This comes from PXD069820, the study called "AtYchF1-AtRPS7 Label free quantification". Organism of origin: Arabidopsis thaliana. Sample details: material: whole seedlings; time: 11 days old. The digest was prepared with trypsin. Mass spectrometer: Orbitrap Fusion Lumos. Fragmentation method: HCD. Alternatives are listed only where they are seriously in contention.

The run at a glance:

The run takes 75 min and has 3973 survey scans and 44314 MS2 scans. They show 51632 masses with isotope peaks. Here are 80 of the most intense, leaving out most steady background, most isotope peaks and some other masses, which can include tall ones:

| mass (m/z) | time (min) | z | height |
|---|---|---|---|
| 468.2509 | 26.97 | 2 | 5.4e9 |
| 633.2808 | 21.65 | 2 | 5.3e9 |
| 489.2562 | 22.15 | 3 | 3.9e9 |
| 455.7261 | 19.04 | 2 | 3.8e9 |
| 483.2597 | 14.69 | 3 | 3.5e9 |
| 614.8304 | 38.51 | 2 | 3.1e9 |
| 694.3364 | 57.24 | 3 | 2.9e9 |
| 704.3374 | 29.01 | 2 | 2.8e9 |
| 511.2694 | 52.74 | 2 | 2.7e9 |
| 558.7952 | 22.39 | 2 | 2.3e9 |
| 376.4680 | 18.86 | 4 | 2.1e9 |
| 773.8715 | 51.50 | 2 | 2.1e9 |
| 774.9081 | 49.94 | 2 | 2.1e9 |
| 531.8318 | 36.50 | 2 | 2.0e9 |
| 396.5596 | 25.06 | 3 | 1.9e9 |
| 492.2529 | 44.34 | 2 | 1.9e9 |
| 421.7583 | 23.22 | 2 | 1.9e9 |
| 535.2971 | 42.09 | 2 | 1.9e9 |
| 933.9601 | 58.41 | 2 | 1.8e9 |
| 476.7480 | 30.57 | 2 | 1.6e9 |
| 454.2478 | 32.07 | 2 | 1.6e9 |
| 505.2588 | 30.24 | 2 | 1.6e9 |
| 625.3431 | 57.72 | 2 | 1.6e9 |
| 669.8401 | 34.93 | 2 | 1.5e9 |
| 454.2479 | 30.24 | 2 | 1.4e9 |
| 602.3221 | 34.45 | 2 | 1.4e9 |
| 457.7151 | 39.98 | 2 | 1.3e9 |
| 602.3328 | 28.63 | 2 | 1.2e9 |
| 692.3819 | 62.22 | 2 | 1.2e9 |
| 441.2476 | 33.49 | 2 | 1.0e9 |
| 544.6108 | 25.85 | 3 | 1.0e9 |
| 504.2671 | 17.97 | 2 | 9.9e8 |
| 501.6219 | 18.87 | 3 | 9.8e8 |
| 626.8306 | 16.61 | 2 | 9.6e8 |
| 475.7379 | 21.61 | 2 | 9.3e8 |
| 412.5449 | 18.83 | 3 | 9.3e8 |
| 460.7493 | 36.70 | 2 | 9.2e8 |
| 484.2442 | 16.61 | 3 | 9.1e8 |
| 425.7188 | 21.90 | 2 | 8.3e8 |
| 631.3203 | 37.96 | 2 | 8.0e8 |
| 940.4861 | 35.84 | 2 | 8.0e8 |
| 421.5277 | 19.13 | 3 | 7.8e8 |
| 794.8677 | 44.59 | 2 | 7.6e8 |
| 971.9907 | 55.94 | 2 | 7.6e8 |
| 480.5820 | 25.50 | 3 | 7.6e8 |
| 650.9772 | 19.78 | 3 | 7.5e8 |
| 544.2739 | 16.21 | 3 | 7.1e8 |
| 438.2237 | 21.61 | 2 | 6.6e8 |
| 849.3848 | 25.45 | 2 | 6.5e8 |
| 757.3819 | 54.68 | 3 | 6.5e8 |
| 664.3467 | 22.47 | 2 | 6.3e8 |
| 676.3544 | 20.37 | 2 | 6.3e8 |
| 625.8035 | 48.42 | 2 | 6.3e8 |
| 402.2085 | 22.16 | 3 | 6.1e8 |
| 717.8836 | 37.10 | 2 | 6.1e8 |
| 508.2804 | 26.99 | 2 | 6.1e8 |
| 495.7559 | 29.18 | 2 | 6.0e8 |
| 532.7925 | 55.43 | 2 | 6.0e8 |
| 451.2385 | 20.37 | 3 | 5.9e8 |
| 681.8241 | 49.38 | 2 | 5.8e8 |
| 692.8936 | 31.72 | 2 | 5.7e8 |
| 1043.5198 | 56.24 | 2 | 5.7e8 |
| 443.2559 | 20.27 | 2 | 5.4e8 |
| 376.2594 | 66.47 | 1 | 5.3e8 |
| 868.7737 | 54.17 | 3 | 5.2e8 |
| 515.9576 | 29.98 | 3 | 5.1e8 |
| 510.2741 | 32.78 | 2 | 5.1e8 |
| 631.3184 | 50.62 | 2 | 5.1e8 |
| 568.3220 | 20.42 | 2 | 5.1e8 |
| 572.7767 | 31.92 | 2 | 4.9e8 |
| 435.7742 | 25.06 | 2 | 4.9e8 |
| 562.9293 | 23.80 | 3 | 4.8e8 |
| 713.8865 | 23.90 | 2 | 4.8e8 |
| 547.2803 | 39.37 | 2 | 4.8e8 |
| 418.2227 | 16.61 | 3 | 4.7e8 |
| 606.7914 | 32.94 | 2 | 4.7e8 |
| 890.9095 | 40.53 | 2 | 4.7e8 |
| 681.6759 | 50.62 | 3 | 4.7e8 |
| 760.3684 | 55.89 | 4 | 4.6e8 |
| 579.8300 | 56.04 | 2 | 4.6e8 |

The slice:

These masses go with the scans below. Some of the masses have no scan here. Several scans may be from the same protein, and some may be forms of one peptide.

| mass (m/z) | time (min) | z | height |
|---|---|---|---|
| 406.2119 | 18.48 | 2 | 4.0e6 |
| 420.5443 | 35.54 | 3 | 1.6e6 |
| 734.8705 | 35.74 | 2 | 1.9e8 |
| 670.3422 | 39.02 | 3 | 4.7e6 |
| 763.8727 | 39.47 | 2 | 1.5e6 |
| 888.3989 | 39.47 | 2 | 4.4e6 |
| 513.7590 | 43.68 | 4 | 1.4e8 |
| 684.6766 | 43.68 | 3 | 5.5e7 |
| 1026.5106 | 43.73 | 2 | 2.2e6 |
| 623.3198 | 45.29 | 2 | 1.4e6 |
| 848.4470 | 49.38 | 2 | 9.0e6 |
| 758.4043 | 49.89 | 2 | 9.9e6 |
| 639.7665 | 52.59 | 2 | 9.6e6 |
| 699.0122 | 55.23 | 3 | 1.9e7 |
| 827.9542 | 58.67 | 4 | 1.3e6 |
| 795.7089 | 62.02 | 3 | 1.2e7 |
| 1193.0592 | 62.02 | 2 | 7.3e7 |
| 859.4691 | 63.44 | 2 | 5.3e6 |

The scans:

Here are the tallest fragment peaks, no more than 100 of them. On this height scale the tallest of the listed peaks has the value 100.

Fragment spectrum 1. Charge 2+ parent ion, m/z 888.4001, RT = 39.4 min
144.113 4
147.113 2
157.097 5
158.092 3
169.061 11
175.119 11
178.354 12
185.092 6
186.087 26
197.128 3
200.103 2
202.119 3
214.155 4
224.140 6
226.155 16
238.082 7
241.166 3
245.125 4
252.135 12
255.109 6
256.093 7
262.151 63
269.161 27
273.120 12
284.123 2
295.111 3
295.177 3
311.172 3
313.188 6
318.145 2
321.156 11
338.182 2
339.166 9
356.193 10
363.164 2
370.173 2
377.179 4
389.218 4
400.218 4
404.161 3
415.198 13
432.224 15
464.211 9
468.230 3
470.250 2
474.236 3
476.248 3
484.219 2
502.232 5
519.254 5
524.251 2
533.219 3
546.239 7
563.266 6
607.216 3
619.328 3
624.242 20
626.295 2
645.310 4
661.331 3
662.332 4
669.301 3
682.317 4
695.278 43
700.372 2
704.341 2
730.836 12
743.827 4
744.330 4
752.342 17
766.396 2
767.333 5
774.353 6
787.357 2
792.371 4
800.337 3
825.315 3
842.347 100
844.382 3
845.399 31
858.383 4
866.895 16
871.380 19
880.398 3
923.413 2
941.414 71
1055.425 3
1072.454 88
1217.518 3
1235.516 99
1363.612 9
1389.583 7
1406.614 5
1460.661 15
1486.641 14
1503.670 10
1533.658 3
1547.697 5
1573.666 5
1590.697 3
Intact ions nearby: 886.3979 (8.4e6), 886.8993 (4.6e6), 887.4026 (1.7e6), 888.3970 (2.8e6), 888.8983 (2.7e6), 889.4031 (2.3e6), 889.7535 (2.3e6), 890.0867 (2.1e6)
Peptide call: GQSPK[Carbamyl]YMVFAC[Carbamidomethyl]SDSR - fairly confident, 90%
Source protein: Beta carbonic anhydrase 2, chloroplastic (BCA2, P42737) (or a close relative)
Fragment assignments:
- 175.119: y1+
- 262.151: y2+
- 377.179: y3+
- 464.211: y4+
- 624.242: y5+
- 695.278: y6+
- 842.347: y7+
- 941.414: y8+
- 1072.454: y9+
- 1235.516: y10+
- 1406.614: y11+
- 1503.670: y12+
- 752.342: y12++
- 1590.697: y13+
- 186.087: b2+
- 273.120: b3+
- 370.173: b4+
- 704.341: b6+
- 607.216: y5-NH3+
- 825.315: y7-NH3+
- 923.413: y8-H2O+
- 1055.425: y9-NH3+
- 1217.518: y10-H2O+
- 1389.583: y11-NH3+
- 1486.641: y12-NH3+
- 743.827: y12-NH3++
- 1573.666: y13-NH3+
- 169.061: b2-NH3+
- 255.109: b3-H2O+
- 256.093: b3-NH3+
- 524.251: b5-NH3+
- 158.092: a2+
- 245.125: a3+
- 157.097: internal-SP-CO
- 185.092: internal-SP
- 241.166: internal-PK[Carbamyl]-CO
- 269.161: internal-PK[Carbamyl]
- 295.111: internal-YM
- 338.182: internal-SPK[Carbamyl]-H2O
- 356.193: internal-SPK[Carbamyl]
- 432.224: internal-PK[Carbamyl]Y
- 519.254: internal-SPK[Carbamyl]Y
- 563.266: internal-PK[Carbamyl]YM
- 662.332: internal-PK[Carbamyl]YMV
- 744.330: y12-NH3++ iso1

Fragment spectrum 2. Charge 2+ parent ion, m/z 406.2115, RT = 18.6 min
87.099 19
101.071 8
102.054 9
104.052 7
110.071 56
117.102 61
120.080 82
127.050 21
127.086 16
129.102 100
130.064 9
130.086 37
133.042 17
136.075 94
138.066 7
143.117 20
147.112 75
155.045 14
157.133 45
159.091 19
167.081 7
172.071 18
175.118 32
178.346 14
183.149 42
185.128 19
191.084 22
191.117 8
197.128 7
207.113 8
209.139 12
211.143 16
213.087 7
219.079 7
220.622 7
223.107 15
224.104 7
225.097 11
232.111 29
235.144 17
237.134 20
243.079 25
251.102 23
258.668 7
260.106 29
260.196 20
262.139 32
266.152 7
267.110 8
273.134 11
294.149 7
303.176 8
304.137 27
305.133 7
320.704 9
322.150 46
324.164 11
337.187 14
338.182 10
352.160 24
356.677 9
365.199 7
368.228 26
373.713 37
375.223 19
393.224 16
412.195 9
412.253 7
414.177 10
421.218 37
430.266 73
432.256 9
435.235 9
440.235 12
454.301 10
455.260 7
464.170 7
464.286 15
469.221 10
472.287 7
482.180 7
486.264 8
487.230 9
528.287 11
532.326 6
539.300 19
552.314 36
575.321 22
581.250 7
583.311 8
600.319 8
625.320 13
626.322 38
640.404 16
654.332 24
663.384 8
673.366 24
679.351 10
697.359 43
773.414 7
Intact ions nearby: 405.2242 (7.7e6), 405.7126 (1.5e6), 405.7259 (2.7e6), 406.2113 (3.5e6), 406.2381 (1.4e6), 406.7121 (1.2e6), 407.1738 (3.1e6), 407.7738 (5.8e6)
Peptide call: VC[Carbamidomethyl]PSHVL - fairly confident, 85%; else another sequence or form - doubtful, 15%
Source protein: Beta carbonic anhydrase 2, chloroplastic (BCA2, P42737) (or a close relative)
Fragment assignments:
- 368.228: y3+
- 455.260: y4+
- 552.314: y5+
- 356.677: y6++
- 260.106: b2+
- 581.250: b5+
- 232.111: a2+
- 110.071: imm. H
- 133.042: imm. C(cam)

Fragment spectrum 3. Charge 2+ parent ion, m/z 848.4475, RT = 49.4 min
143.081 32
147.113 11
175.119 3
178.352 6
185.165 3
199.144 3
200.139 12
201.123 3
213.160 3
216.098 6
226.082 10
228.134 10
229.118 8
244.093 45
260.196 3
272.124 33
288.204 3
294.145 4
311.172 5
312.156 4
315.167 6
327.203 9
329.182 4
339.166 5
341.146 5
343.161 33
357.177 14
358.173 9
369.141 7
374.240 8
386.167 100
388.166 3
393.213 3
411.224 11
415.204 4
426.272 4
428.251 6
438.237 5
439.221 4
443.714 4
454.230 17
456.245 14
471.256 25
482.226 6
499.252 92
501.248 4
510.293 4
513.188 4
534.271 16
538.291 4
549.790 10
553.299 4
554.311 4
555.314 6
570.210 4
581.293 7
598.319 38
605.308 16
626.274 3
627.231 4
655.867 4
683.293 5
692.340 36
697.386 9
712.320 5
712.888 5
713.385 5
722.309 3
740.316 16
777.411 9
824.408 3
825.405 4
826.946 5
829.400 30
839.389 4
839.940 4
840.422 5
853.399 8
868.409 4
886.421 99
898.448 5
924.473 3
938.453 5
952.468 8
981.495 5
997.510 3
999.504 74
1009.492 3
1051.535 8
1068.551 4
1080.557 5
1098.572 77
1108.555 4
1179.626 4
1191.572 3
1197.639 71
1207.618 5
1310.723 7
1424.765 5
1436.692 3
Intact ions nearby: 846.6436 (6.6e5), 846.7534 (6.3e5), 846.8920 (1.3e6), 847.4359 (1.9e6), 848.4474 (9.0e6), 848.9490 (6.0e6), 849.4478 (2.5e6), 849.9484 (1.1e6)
Peptide call: [Carbamyl]-VENIVVIGHSAC[Carbamidomethyl]GGIK - fairly confident, 90%
Source protein: Beta carbonic anhydrase 2, chloroplastic (BCA2, P42737) (or a close relative)
Fragment assignments:
- 147.113: y1+
- 260.196: y2+
- 374.240: y4+
- 534.271: y5+
- 605.308: y6+
- 692.340: y7+
- 829.400: y8+
- 415.204: y8++
- 886.421: y9+
- 443.714: y9++
- 999.504: y10+
- 1098.572: y11+
- 549.790: y11++
- 1197.639: y12+
- 1310.723: y13+
- 655.867: y13++
- 1424.765: y14+
- 712.888: y14++
- 777.411: y15++
- 143.081: b1+
- 272.124: b2+
- 386.167: b3+
- 499.252: b4+
- 598.319: b5+
- 697.386: b6+
- 1436.692: b14+
- 868.409: y9-H2O+
- 981.495: y10-H2O+
- 1080.557: y11-H2O+
- 1179.626: y12-H2O+
- 369.141: b3-NH3+
- 482.226: b4-NH3+
- 581.293: b5-NH3+
- 358.173: a3+
- 471.256: a4+
- 839.940: prec-NH3++
- 185.165: internal-IV-CO
- 199.144: internal-VV
- 200.139: internal-NI-CO
- 213.160: internal-IV
- 216.098: internal-EN-CO
- 226.082: internal-EN-H2O
- 228.134: internal-NI
- 244.093: internal-EN
- 327.203: internal-NIV
- 339.166: internal-ENI-H2O
- 357.177: internal-ENI
- 388.166: internal-C[Carbamidomethyl]GGI
- 426.272: internal-NIVV
- 456.245: internal-ENIV
- 713.385: y14++ iso1

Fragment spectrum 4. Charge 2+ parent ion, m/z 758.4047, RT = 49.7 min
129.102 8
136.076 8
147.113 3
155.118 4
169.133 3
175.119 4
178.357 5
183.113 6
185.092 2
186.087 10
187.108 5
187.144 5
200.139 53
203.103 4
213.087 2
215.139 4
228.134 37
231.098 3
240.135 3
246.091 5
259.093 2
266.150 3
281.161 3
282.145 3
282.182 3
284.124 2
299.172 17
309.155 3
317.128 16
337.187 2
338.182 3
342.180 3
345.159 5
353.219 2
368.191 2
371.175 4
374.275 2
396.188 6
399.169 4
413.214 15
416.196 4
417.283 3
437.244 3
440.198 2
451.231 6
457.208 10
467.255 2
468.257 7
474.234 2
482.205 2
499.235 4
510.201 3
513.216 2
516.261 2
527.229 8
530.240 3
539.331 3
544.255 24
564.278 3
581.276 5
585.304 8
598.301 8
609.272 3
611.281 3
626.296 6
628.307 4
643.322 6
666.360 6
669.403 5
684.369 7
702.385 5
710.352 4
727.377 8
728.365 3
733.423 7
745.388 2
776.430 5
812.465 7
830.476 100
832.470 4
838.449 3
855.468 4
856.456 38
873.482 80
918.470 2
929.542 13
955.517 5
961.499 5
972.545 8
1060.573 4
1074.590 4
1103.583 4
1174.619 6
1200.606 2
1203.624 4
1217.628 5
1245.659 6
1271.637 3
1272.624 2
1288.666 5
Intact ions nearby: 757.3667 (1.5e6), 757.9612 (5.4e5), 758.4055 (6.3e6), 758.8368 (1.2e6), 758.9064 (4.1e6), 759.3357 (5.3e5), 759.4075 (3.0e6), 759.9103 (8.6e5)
Peptide call: NIANMVPPFDK[Carbamyl]VK - fairly confident, 90%
Source protein: Beta carbonic anhydrase 2, chloroplastic (BCA2, P42737) (or a close relative)
Fragment assignments:
- 147.113: y1+
- 417.283: y3+
- 776.430: y6+
- 873.482: y7+
- 437.244: y7++
- 972.545: y8+
- 1103.583: y9+
- 1217.628: y10+
- 1288.666: y11+
- 228.134: b2+
- 299.172: b3+
- 413.214: b4+
- 544.255: b5+
- 643.322: b6+
- 129.102: y1-H2O+
- 855.468: y7-H2O+
- 856.456: y7-NH3+
- 955.517: y8-NH3+
- 1200.606: y10-NH3+
- 1271.637: y11-NH3+
- 281.161: b3-H2O+
- 282.145: b3-NH3+
- 396.188: b4-NH3+
- 527.229: b5-NH3+
- 626.296: b6-NH3+
- 200.139: a2+
- 516.261: a5+
- 186.087: internal-AN
- 246.091: internal-NM
- 317.128: internal-ANM
- 342.180: internal-PPF
- 345.159: internal-NMV
- 416.196: internal-ANMV
- 457.208: internal-PPFD
- 628.307: internal-PPFDK[Carbamyl]
- 727.377: internal-PPFDK[Carbamyl]V

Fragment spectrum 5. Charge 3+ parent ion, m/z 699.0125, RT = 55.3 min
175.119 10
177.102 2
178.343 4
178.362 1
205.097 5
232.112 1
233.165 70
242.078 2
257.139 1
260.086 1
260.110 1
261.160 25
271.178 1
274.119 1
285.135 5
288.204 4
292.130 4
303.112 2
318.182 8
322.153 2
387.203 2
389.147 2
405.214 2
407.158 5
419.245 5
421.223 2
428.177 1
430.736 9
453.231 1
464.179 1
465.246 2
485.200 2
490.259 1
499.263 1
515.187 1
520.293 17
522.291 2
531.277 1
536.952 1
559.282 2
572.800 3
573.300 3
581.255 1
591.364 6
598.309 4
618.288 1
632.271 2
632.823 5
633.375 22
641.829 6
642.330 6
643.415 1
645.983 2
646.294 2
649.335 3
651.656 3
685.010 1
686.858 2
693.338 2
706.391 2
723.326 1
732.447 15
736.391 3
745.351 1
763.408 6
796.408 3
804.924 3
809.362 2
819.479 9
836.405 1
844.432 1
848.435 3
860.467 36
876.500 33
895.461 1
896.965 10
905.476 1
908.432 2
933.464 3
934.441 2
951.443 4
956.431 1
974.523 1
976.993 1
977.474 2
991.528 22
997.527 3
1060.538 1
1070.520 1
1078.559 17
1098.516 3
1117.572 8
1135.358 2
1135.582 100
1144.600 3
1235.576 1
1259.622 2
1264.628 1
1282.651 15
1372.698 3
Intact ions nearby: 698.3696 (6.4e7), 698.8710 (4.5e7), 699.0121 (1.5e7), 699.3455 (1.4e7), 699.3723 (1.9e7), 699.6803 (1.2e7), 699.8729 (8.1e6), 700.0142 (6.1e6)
Peptide call: [Carbamyl]-VC[Carbamidomethyl]PSHVLDFHPGDAFVVR - fairly confident, 85%; else another sequence or form - doubtful, 15%
Source protein: Beta carbonic anhydrase 2, chloroplastic (BCA2, P42737)
Fragment assignments:
- 175.119: y1+
- 591.364: y5+
- 706.391: y6+
- 763.408: y7+
- 860.467: y8+
- 430.736: y8++
- 997.527: y9+
- 499.263: y9++
- 1144.600: y10+
- 572.800: y10++
- 1259.622: y11+
- 1372.698: y12+
- 686.858: y12++
- 736.391: y13++
- 804.924: y14++
- 848.435: y15++
- 896.965: y16++
- 598.309: y16+++
- 976.993: y17++
- 651.656: y17+++
- 303.112: b2+
- 723.326: b6+
- 836.405: b7+
- 951.443: b8+
- 1098.516: b9+
- 1235.576: b10+
- 618.288: b10++
- 490.259: y9-H2O++
- 796.408: y14-NH3++
- 1070.520: a9+
- 693.338: prec-NH3+++
- 318.182: internal-AFV
- 322.153: internal-PSH
- 421.223: internal-PSHV
- 465.246: internal-HVLD
- 649.335: internal-PSHVLD
- 573.300: y10++ iso1

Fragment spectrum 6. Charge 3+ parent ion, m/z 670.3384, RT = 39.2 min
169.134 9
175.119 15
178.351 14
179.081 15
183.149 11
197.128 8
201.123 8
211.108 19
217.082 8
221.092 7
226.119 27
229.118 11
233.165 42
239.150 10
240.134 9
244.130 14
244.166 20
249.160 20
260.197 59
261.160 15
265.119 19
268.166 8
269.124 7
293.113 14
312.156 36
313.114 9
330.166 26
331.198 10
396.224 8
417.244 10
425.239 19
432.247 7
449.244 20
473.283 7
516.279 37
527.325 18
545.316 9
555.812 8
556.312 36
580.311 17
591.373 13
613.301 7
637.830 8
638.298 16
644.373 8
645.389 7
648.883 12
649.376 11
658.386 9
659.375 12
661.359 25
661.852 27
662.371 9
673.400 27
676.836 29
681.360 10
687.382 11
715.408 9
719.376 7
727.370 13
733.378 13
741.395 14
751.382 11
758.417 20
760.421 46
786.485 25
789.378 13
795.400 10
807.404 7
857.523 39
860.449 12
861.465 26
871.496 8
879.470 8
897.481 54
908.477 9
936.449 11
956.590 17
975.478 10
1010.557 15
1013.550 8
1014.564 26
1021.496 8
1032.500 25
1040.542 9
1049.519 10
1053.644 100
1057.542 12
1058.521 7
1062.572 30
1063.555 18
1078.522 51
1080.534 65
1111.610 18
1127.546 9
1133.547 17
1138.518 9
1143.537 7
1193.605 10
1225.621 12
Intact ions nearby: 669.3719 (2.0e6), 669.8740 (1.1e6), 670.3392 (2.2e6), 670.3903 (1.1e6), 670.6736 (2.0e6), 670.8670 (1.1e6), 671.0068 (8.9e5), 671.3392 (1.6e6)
Peptide call: YETNPALYGELAK[Carbamyl]GQSPK - tentative, 40%; else another sequence or form - tentative, 60%
Source protein: Beta carbonic anhydrase 2, chloroplastic (BCA2, P42737) (or a close relative), if the peptide is right
Fragment assignments:
- 244.166: y2+
- 331.198: y3+
- 516.279: y5+
- 687.382: y6+
- 758.417: y7+
- 871.496: y8+
- 293.113: b2+
- 789.378: b7+
- 741.395: y7-NH3+
- 1040.542: y10-NH3+
- 265.119: a2+

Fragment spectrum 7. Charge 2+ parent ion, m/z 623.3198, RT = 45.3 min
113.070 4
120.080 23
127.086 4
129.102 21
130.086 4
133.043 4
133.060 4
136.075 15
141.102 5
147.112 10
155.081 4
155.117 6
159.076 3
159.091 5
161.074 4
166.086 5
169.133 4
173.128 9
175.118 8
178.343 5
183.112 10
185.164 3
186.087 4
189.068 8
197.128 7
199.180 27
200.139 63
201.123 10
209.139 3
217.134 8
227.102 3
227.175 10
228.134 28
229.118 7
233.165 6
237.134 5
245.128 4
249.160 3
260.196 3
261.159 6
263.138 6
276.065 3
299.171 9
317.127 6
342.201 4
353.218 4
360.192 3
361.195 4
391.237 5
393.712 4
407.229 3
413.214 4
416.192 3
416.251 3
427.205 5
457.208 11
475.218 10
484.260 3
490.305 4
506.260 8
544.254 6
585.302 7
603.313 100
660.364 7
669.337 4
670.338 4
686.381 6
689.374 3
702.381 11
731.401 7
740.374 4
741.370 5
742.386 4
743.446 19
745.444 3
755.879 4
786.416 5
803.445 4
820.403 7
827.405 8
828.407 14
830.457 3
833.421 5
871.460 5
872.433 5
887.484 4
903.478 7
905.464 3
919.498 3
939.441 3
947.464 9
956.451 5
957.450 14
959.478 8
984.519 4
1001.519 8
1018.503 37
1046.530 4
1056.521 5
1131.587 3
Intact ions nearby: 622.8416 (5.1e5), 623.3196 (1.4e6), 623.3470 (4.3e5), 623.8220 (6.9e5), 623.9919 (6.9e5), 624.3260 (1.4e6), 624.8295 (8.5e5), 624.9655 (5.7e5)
Relative to scan 4, this peptide measures about 270.17 Da lighter. Recurring here: scan 4's b2+, b3+, b4+, b5+ and y1+. Shifted by that mass: scan 4's y6+ to 506.260 (y4+ here), y7+ to 603.313 (y5+ here), y8+ to 702.381 (y6+ here), y9+ to 833.421 (y7+ here), y10+ to 947.464 (y8+ here).
Peptide call: NIANMVPPFDK - confident, 99%
Source protein: Beta carbonic anhydrase 2, chloroplastic (BCA2, P42737) (or a close relative)
Fragment assignments:
- 147.112: y1+
- 506.260: y4+
- 603.313: y5+
- 702.381: y6+
- 833.421: y7+
- 947.464: y8+
- 1018.503: y9+
- 1131.587: y10+
- 228.134: b2+
- 299.171: b3+
- 413.214: b4+
- 544.254: b5+
- 740.374: b7+
- 129.102: y1-H2O+
- 130.086: y1-NH3+
- 585.302: y5-H2O+
- 820.403: b8-NH3+
- 200.139: a2+
- 169.133: internal-VP-CO
- 186.087: internal-AN
- 197.128: internal-VP
- 217.134: internal-PF-CO
- 245.128: internal-PF
- 317.127: internal-ANM
- 416.192: internal-ANMV
- 457.208: internal-PPFD
- 120.080: imm. F

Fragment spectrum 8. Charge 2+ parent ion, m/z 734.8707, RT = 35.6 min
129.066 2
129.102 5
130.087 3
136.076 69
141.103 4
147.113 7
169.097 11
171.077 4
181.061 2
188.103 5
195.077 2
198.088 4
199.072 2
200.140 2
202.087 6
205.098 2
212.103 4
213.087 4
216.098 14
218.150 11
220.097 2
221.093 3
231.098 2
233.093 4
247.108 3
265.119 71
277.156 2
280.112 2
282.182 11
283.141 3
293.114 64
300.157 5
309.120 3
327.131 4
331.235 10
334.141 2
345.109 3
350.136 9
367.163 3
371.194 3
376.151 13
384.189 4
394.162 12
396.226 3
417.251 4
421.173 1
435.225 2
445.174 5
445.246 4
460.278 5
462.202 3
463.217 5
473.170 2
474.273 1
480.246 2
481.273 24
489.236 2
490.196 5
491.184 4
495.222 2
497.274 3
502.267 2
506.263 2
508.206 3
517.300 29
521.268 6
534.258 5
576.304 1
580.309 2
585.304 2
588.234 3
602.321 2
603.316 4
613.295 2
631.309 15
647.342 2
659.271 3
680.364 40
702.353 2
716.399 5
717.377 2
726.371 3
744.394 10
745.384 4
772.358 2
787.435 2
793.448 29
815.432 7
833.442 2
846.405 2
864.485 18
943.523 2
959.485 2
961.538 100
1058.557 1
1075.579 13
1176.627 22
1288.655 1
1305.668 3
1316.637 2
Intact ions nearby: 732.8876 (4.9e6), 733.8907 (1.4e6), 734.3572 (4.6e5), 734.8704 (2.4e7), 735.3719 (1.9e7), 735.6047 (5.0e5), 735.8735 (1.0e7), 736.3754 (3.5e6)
Peptide call: YETNPALYGELAK - confident, 99%
Source protein: Beta carbonic anhydrase 2, chloroplastic (BCA2, P42737) (or a close relative)
Fragment assignments:
- 147.113: y1+
- 218.150: y2+
- 331.235: y3+
- 460.278: y4+
- 517.300: y5+
- 680.364: y6+
- 793.448: y7+
- 864.485: y8+
- 961.538: y9+
- 481.273: y9++
- 1075.579: y10+
- 1176.627: y11+
- 1305.668: y12+
- 293.114: b2+
- 394.162: b3+
- 508.206: b4+
- 129.102: y1-H2O+
- 130.087: y1-NH3+
- 200.140: y2-H2O+
- 943.523: y9-H2O+
- 1058.557: y10-NH3+
- 580.309: y11-NH3++
- 1288.655: y12-NH3+
- 376.151: b3-H2O+
- 490.196: b4-H2O+
- 491.184: b4-NH3+
- 588.234: b5-NH3+
- 659.271: b6-NH3+
- 772.358: b7-NH3+
- 265.119: a2+
- 141.103: internal-PA-CO
- 169.097: internal-PA
- 188.103: internal-TN-CO
- 198.088: internal-TN-H2O
- 212.103: internal-NP
- 213.087: internal-ET-H2O
- 216.098: internal-TN
- 221.093: internal-YG
- 231.098: internal-ET
- 277.156: internal-LY
- 282.182: internal-PAL
- 283.141: internal-NPA
- 300.157: internal-GEL
- 350.136: internal-YGE
- 371.194: internal-GELA
- 384.189: internal-TNPA
- 396.226: internal-NPAL
- 445.246: internal-PALY
- 463.217: internal-LYGE
- 502.267: internal-PALYG
- 631.309: internal-PALYGE
- 136.076: imm. Y

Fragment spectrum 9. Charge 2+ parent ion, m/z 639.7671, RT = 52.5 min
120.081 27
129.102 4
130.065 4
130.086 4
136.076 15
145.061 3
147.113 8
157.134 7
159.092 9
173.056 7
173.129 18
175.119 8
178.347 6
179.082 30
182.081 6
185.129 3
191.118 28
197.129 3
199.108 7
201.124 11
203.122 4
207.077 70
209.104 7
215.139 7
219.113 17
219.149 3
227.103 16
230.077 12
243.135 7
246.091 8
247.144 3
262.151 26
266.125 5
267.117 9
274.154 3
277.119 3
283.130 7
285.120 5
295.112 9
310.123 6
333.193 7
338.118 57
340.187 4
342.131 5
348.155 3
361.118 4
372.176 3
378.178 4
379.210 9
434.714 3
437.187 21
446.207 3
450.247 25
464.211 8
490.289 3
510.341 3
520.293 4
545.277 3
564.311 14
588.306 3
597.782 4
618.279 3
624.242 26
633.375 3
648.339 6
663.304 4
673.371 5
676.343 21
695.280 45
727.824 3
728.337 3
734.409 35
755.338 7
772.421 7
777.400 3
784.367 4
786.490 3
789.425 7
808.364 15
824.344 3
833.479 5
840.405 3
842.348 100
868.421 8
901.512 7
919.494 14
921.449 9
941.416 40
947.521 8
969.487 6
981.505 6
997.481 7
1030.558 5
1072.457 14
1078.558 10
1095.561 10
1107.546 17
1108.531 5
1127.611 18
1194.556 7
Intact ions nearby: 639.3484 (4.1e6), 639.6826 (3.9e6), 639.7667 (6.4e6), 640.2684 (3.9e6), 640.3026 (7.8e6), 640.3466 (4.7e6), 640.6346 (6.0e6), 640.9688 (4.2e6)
Against scan 1, the neutral mass is about 497.27 Da lighter. Shared peaks include scan 1's y1+, y2+, y4+, y5+, y6+, y7+, y8+ and y9+. Shifted by that mass: that scan's b6+ to 207.077 (b1+ here).
Peptide call: [Carbamyl]-YMVFAC[Carbamidomethyl]SDSR - fairly confident, 85%; else another sequence or form - doubtful, 15%
Source protein: Beta carbonic anhydrase 2, chloroplastic (BCA2, P42737) (or a close relative)
Fragment assignments:
- 175.119: y1+
- 262.151: y2+
- 464.211: y4+
- 624.242: y5+
- 695.280: y6+
- 842.348: y7+
- 941.416: y8+
- 1072.457: y9+
- 207.077: b1+
- 338.118: b2+
- 437.187: b3+
- 824.344: y7-H2O+
- 179.082: a1+
- 310.123: a2+
- 191.118: internal-FA-CO
- 219.113: internal-FA
- 219.149: internal-VF-CO
- 247.144: internal-VF
- 120.081: imm. F
- 136.076: imm. Y

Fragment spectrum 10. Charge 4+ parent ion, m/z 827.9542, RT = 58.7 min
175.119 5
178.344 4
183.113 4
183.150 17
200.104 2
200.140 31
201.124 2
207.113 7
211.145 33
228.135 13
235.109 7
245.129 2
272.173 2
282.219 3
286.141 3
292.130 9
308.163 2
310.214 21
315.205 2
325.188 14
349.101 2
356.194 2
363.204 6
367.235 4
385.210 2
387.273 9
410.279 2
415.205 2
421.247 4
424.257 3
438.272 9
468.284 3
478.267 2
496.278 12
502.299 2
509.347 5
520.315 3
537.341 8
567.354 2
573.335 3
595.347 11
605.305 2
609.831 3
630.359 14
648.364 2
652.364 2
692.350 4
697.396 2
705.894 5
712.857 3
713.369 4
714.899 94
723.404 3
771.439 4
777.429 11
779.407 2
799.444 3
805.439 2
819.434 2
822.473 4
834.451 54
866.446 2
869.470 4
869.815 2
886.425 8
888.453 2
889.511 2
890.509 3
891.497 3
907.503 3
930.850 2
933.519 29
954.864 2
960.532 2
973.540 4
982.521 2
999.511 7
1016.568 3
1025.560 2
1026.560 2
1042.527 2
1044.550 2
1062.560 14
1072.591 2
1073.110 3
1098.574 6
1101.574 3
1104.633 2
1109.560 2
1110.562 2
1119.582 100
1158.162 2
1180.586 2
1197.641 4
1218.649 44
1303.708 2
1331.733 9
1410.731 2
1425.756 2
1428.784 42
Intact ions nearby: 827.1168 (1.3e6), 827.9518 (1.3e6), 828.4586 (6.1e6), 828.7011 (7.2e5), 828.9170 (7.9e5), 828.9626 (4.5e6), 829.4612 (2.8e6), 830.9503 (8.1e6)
Relative to scan 3, the neutral mass is about 1612.91 Da heavier. The peaks in common include scan 3's y6+, y7+, y8++, y9+, y10+, y11+ and y12+.
Peptide call: YAGVGAAIEYAVLHLKVENIVVIGHSAC[Carbamidomethyl]GGIK - fairly confident, 90%
Source protein: Beta carbonic anhydrase 2, chloroplastic (BCA2, P42737)
Fragment assignments:
- 605.305: y6+
- 692.350: y7+
- 415.205: y8++
- 886.425: y9+
- 999.511: y10+
- 1098.574: y11+
- 1197.641: y12+
- 1072.591: y20++
- 1303.708: y24++
- 869.470: y24+++
- 930.850: y26+++
- 973.540: y28+++
- 1025.560: y30+++
- 235.109: b2+
- 292.130: b3+
- 207.113: a2+
Probably mixed in: NLPLVGEVGFGADLVR/2 at m/z 828.46, with y1+ 175.119, b2+ 228.135, b3+ 325.188, y3+ 387.273, b4+ 438.272, y4+ 502.299, b5+ 537.341, y5+ 573.335, y6+ 630.359, b7+ 723.404, y7+ 777.429, b8+ 822.473, y8+ 834.451, y9+ 933.519, b10+ 1026.560, y10+ 1062.560, y11+ 1119.582, y12+ 1218.649, y13+ 1331.733, y14+ 1428.784

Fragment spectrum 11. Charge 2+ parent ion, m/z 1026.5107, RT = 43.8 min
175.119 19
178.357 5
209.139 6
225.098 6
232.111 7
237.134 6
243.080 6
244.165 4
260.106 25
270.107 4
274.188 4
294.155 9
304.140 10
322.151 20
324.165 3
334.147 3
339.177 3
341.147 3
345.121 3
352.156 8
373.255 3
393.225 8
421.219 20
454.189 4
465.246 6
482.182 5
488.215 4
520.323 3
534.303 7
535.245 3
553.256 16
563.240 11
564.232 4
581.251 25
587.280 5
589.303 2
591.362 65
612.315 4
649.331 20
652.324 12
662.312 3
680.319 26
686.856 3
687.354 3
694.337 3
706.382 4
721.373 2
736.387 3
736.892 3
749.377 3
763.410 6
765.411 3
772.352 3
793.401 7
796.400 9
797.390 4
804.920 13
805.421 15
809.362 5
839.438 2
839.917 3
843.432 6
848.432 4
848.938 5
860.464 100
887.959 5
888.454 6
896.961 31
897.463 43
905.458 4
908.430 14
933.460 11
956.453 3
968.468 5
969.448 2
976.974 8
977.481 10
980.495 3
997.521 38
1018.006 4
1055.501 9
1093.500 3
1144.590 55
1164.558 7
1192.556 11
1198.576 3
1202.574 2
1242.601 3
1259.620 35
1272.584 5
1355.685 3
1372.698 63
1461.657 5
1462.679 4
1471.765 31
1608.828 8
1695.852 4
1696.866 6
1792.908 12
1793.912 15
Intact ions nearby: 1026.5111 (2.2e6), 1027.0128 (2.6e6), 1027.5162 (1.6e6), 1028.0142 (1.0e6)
Against scan 5, this peptide measures about 43.01 Da lighter. Shared peaks include scan 5's y11+, y12+, y12++, y13++, y14++, y15++, y16++ and y17++. Shifted by that mass: scan 5's b2+ to 260.106, b6+ to 680.319, b7+ to 793.401, b8+ to 908.430, b9+ to 1055.501.
Peptide call: VC[Carbamidomethyl]PSHVLDFHPGDAFVVR - confident, 99%
Source protein: Beta carbonic anhydrase 2, chloroplastic (BCA2, P42737)
Fragment assignments:
- 175.119: y1+
- 274.188: y2+
- 373.255: y3+
- 520.323: y4+
- 591.362: y5+
- 706.382: y6+
- 763.410: y7+
- 860.464: y8+
- 997.521: y9+
- 1144.590: y10+
- 1259.620: y11+
- 1372.698: y12+
- 686.856: y12++
- 1471.765: y13+
- 736.387: y13++
- 1608.828: y14+
- 804.920: y14++
- 1695.852: y15+
- 848.432: y15++
- 1792.908: y16+
- 896.961: y16++
- 976.974: y17++
- 260.106: b2+
- 581.251: b5+
- 680.319: b6+
- 793.401: b7+
- 908.430: b8+
- 1055.501: b9+
- 1192.556: b10+
- 1461.657: b13+
- 843.432: y8-NH3+
- 980.495: y9-NH3+
- 1242.601: y11-NH3+
- 1355.685: y12-NH3+
- 796.400: y14-NH3++
- 839.917: y15-NH3++
- 887.959: y16-H2O++
- 888.454: y16-NH3++
- 968.468: y17-NH3++
- 563.240: b5-H2O+
- 662.312: b6-H2O+
- 232.111: a2+
- 553.256: a5+
- 652.324: a6+
- 765.411: a7+
- 1164.558: a10+
- 209.139: internal-HV-CO
- 225.098: internal-SH
- 237.134: internal-HV
- 270.107: internal-PGD
- 304.140: internal-PSH-H2O
- 322.151: internal-PSH
- 324.165: internal-SHV
- 341.147: internal-PGDA
- 345.121: internal-C[Carbamidomethyl]PS
- 421.219: internal-PSHV
- 465.246: internal-HVLD
- 482.182: internal-C[Carbamidomethyl]PSH
- 488.215: internal-PGDAF
- 534.303: internal-PSHVL
- 587.280: internal-PGDAFV
- 649.331: internal-PSHVLD
- 687.354: y12++ iso1
- 736.892: y13++ iso1
- 805.421: y14++ iso1
- 848.938: y15++ iso1
- 897.463: y16++ iso1
- 977.481: y17++ iso1
- 1696.866: y15+ iso1
- 1793.912: y16+ iso1

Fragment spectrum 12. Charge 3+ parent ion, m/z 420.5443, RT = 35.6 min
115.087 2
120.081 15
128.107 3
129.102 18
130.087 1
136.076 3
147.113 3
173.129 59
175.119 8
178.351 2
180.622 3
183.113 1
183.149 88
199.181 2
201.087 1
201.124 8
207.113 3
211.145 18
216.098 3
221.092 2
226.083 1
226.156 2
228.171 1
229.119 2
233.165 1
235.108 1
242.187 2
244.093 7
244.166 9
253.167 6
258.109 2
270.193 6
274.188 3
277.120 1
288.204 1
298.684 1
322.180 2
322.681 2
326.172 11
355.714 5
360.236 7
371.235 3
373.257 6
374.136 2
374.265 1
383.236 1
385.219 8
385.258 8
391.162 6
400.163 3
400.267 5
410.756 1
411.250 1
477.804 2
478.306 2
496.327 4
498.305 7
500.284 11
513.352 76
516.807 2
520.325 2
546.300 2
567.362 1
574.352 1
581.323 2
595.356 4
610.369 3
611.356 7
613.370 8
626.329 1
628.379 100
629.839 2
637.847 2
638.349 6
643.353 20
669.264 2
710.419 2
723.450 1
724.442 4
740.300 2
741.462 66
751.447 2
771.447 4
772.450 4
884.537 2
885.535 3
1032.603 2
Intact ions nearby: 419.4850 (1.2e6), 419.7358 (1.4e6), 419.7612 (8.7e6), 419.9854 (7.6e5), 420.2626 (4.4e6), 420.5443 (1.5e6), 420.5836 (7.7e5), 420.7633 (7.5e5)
Relative to scan 11, this peptide measures about 792.40 Da lighter. Recurring here: that scan's y1+, y2+, y3+ and y4+. Moved by the same mass: that scan's b10+ to 400.163 (b3+ here), b13+ to 669.264 (b6+ here).
Peptide call: DFHPGDAFVVR - fairly confident, 90%
Source protein: Beta carbonic anhydrase 2, chloroplastic (BCA2, P42737)
Fragment assignments:
- 175.119: y1+
- 274.188: y2+
- 373.257: y3+
- 520.325: y4+
- 400.163: b3+
- 669.264: b6+
- 740.300: b7+
- 235.108: a2+
- 120.081: imm. F
Probably mixed in: SLSINEFLKPADGKR/4 at m/z 419.49, with b2+ 201.124, y3+ 360.236, y5+ 546.300, y6+ 643.353, y7+ 771.447, y8+ 884.537

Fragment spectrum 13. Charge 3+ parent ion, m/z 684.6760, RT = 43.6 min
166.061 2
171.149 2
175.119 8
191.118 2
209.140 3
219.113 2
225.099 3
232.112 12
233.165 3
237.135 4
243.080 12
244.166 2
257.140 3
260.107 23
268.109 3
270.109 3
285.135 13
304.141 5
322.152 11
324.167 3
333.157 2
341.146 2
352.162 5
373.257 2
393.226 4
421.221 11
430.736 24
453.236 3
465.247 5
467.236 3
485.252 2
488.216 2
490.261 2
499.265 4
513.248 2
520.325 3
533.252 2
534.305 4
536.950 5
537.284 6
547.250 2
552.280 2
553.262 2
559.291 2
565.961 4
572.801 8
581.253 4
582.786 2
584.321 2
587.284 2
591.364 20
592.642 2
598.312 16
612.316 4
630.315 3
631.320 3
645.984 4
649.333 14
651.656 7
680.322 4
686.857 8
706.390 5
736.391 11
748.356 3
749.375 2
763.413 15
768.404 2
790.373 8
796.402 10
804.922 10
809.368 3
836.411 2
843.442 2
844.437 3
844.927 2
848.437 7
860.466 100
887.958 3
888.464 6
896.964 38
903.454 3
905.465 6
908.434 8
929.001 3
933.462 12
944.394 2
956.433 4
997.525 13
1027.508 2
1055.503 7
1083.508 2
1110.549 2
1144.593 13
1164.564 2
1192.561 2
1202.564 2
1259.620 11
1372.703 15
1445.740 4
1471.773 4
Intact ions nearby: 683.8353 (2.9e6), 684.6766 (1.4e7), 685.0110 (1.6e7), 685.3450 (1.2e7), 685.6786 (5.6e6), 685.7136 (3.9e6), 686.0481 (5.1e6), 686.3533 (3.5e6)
The same neutral mass as scan 11, at another charge and at about the same time. The peaks in common include that scan's y11+, y12+, y12++, y13+, y13++, y14++, y15++ and y16++.
Peptide call: VC[Carbamidomethyl]PSHVLDFHPGDAFVVR - confident, 99%
Source protein: Beta carbonic anhydrase 2, chloroplastic (BCA2, P42737)
Fragment assignments:
- 175.119: y1+
- 373.257: y3+
- 520.325: y4+
- 591.364: y5+
- 706.390: y6+
- 763.413: y7+
- 860.466: y8+
- 430.736: y8++
- 997.525: y9+
- 499.265: y9++
- 1144.593: y10+
- 572.801: y10++
- 1259.620: y11+
- 630.315: y11++
- 1372.703: y12+
- 686.857: y12++
- 1471.773: y13+
- 736.391: y13++
- 804.922: y14++
- 848.437: y15++
- 565.961: y15+++
- 896.964: y16++
- 598.312: y16+++
- 651.656: y17+++
- 260.107: b2+
- 581.253: b5+
- 680.322: b6+
- 908.434: b8+
- 1055.503: b9+
- 1192.561: b10+
- 843.442: y8-NH3+
- 490.261: y9-H2O++
- 796.402: y14-NH3++
- 887.958: y16-H2O++
- 232.112: a2+
- 1027.508: a9+
- 1164.564: a10+
- 191.118: internal-AF-CO
- 209.140: internal-HV-CO
- 219.113: internal-AF
- 225.099: internal-SH
- 237.135: internal-HV
- 257.140: internal-FH-CO
- 270.109: internal-PGD
- 285.135: internal-FH
- 304.141: internal-PSH-H2O
- 322.152: internal-PSH
- 324.167: internal-SHV
- 341.146: internal-PGDA
- 421.221: internal-PSHV
- 465.247: internal-HVLD
- 488.216: internal-PGDAF
- 513.248: internal-LDFH
- 534.305: internal-PSHVL
- 587.284: internal-PGDAFV
- 649.333: internal-PSHVLD
- 888.464: y16-H2O++ iso1

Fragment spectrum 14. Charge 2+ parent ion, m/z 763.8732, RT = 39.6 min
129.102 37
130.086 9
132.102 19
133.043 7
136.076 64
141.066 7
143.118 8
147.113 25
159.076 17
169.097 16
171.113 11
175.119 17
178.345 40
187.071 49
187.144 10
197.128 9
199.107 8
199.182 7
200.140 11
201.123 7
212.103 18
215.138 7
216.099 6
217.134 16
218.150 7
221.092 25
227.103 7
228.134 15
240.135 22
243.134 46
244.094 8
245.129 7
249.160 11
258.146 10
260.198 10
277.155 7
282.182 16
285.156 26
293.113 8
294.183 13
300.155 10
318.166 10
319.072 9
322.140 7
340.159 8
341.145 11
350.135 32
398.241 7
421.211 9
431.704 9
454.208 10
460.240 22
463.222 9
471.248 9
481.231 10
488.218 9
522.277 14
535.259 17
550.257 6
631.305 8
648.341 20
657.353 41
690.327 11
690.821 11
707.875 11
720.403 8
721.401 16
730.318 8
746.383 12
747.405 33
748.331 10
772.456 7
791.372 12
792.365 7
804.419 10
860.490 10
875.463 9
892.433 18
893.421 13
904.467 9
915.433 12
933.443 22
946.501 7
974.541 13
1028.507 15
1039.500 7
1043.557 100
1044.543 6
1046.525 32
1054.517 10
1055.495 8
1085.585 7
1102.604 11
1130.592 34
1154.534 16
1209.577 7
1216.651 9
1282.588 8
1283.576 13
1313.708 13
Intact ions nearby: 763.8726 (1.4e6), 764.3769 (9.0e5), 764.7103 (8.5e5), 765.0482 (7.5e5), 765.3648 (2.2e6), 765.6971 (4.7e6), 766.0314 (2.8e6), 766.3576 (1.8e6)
Peptide call: EKYETNPALYGEL - confident, 99%
Source protein: Beta carbonic anhydrase 2, chloroplastic (BCA2, P42737) (or a close relative)
Fragment assignments:
- 132.102: y1+
- 318.166: y3+
- 481.231: y4+
- 258.146: b2+
- 421.211: b3+
- 550.257: b4+
- 431.704: b7++
- 933.443: b8+
- 1046.525: b9+
- 1209.577: b10+
- 243.134: y2-H2O+
- 300.155: y3-H2O+
- 463.222: y4-H2O+
- 240.135: b2-H2O+
- 748.331: b6-NH3+
- 915.433: b8-H2O+
- 1028.507: b9-H2O+
- 282.182: internal-PAL
- 350.135: internal-YGE
- 136.076: imm. Y

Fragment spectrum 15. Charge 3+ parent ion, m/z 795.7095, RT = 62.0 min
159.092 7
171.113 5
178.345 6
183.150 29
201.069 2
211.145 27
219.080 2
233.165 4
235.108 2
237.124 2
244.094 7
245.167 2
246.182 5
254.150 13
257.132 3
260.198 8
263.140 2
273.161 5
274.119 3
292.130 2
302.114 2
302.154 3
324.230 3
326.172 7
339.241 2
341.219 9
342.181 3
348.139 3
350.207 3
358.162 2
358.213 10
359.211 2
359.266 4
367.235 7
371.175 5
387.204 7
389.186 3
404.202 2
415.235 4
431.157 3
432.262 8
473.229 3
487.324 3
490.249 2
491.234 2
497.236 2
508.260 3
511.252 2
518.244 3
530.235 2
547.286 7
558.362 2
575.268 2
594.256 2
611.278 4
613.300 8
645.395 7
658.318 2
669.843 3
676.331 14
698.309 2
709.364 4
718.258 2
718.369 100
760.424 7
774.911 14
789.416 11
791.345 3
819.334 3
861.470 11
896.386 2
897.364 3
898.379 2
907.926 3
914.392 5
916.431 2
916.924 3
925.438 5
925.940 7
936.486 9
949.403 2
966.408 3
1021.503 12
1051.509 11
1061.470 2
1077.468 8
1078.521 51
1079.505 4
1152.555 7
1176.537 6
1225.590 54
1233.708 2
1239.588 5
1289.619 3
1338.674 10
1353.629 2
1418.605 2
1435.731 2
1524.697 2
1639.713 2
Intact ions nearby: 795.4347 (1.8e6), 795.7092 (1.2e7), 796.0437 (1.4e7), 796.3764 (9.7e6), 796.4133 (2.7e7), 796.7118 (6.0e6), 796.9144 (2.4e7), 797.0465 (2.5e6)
Peptide call: GLMSFPLDGNNSTDFIEDWVK - confident, 99%
Source protein: Beta carbonic anhydrase 2, chloroplastic (BCA2, P42737) (or a close relative)
Fragment assignments:
- 246.182: y2+
- 432.262: y3+
- 547.286: y4+
- 676.331: y5+
- 789.416: y6+
- 936.486: y7+
- 1051.509: y8+
- 1152.555: y9+
- 1239.588: y10+
- 1353.629: y11+
- 1524.697: y13+
- 1639.713: y14+
- 925.438: y16++
- 171.113: b2+
- 302.154: b3+
- 389.186: b4+
- 415.235: y3-NH3+
- 658.318: y5-H2O+
- 916.431: y16-H2O++
- 916.924: y16-NH3++
- 371.175: b4-H2O+
- 518.244: b5-H2O+
- 159.092: imm. W
- 925.940: y16++ iso1

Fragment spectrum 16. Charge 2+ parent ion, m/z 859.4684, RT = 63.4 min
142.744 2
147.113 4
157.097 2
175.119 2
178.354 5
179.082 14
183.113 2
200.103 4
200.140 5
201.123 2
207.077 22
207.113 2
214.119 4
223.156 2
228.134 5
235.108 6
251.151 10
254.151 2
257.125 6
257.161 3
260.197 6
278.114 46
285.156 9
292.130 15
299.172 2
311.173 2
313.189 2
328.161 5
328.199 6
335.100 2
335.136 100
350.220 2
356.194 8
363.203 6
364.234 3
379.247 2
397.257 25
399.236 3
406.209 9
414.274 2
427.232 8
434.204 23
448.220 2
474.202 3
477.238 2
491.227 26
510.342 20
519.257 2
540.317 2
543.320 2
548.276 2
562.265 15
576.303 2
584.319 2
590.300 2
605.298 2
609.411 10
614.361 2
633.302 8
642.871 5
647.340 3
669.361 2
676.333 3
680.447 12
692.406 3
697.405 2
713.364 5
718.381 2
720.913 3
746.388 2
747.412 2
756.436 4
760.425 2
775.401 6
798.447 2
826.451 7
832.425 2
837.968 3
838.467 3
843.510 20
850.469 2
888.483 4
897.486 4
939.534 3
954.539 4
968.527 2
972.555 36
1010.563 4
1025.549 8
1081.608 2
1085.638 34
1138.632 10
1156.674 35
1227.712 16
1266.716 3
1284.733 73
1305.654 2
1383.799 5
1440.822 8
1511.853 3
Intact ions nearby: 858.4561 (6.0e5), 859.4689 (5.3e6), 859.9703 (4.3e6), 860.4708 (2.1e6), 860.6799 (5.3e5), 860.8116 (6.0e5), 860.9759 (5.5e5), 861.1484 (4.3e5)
Peptide call: [Carbamyl]-YAGVGAAIEYAVLHLK - fairly confident, 90%
Source protein: Beta carbonic anhydrase 2, chloroplastic (BCA2, P42737)
Fragment assignments:
- 147.113: y1+
- 260.197: y2+
- 397.257: y3+
- 510.342: y4+
- 609.411: y5+
- 680.447: y6+
- 843.510: y7+
- 972.555: y8+
- 1085.638: y9+
- 543.320: y9++
- 1156.674: y10+
- 1227.712: y11+
- 614.361: y11++
- 1284.733: y12+
- 642.871: y12++
- 1383.799: y13+
- 692.406: y13++
- 1440.822: y14+
- 720.913: y14++
- 1511.853: y15+
- 756.436: y15++
- 207.077: b1+
- 278.114: b2+
- 335.136: b3+
- 434.204: b4+
- 491.227: b5+
- 562.265: b6+
- 633.302: b7+
- 746.388: b8+
- 379.247: y3-H2O+
- 954.539: y8-H2O+
- 1266.716: y12-H2O+
- 179.082: a1+
- 406.209: a4+
- 850.469: prec-H2O++
- 157.097: internal-GV
- 200.103: internal-GAA
- 207.113: internal-YA-CO
- 214.119: internal-GVG
- 223.156: internal-LH-CO
- 228.134: internal-AGV
- 235.108: internal-YA
- 251.151: internal-LH
- 285.156: internal-AGVG
- 299.172: internal-VGAA
- 313.189: internal-GAAI
- 350.220: internal-VLH
- 364.234: internal-LHL
- 477.238: internal-AIEY

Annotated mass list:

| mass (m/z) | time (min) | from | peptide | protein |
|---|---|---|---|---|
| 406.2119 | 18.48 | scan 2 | VC[Carbamidomethyl]PSHVL | BCA2 (or a close relative) |
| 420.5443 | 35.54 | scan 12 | DFHPGDAFVVR | BCA2 |
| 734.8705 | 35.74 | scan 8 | YETNPALYGELAK | BCA2 (or a close relative) |
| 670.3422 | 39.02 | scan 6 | YETNPALYGELAK[Carbamyl]GQSPK (only a guess) | BCA2 (or a close relative), if the peptide is right |
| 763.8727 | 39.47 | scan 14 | EKYETNPALYGEL | BCA2 (or a close relative) |
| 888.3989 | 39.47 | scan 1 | GQSPK[Carbamyl]YMVFAC[Carbamidomethyl]SDSR | BCA2 (or a close relative) |
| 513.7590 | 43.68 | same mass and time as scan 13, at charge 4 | VC[Carbamidomethyl]PSHVLDFHPGDAFVVR | BCA2 |
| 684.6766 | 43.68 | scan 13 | VC[Carbamidomethyl]PSHVLDFHPGDAFVVR | BCA2 |
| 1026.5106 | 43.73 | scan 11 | VC[Carbamidomethyl]PSHVLDFHPGDAFVVR | BCA2 |
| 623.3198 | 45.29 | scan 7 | NIANMVPPFDK | BCA2 (or a close relative) |
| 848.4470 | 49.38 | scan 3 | [Carbamyl]-VENIVVIGHSAC[Carbamidomethyl]GGIK | BCA2 (or a close relative) |
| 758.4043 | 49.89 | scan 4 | NIANMVPPFDK[Carbamyl]VK | BCA2 (or a close relative) |
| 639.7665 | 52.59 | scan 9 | [Carbamyl]-YMVFAC[Carbamidomethyl]SDSR | BCA2 (or a close relative) |
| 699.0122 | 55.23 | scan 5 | [Carbamyl]-VC[Carbamidomethyl]PSHVLDFHPGDAFVVR | BCA2 |
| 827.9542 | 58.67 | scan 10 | YAGVGAAIEYAVLHLKVENIVVIGHSAC[Carbamidomethyl]GGIK | BCA2 |
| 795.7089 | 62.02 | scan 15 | GLMSFPLDGNNSTDFIEDWVK | BCA2 (or a close relative) |
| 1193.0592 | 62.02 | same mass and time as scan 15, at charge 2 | GLMSFPLDGNNSTDFIEDWVK | BCA2 (or a close relative) |
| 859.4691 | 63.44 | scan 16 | [Carbamyl]-YAGVGAAIEYAVLHLK | BCA2 |

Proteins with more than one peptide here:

- Scans 1, 2, 3, 4, 5, 7, 8, 9, 10, 11, 12, 13, 14, 15 and 16: 13 peptides of Beta carbonic anhydrase 2, chloroplastic (BCA2, P42737). These scans cover residues 137-250 of its 331 residues. 9 of the peptides could also come from a close relative. Scan 6 may belong here too.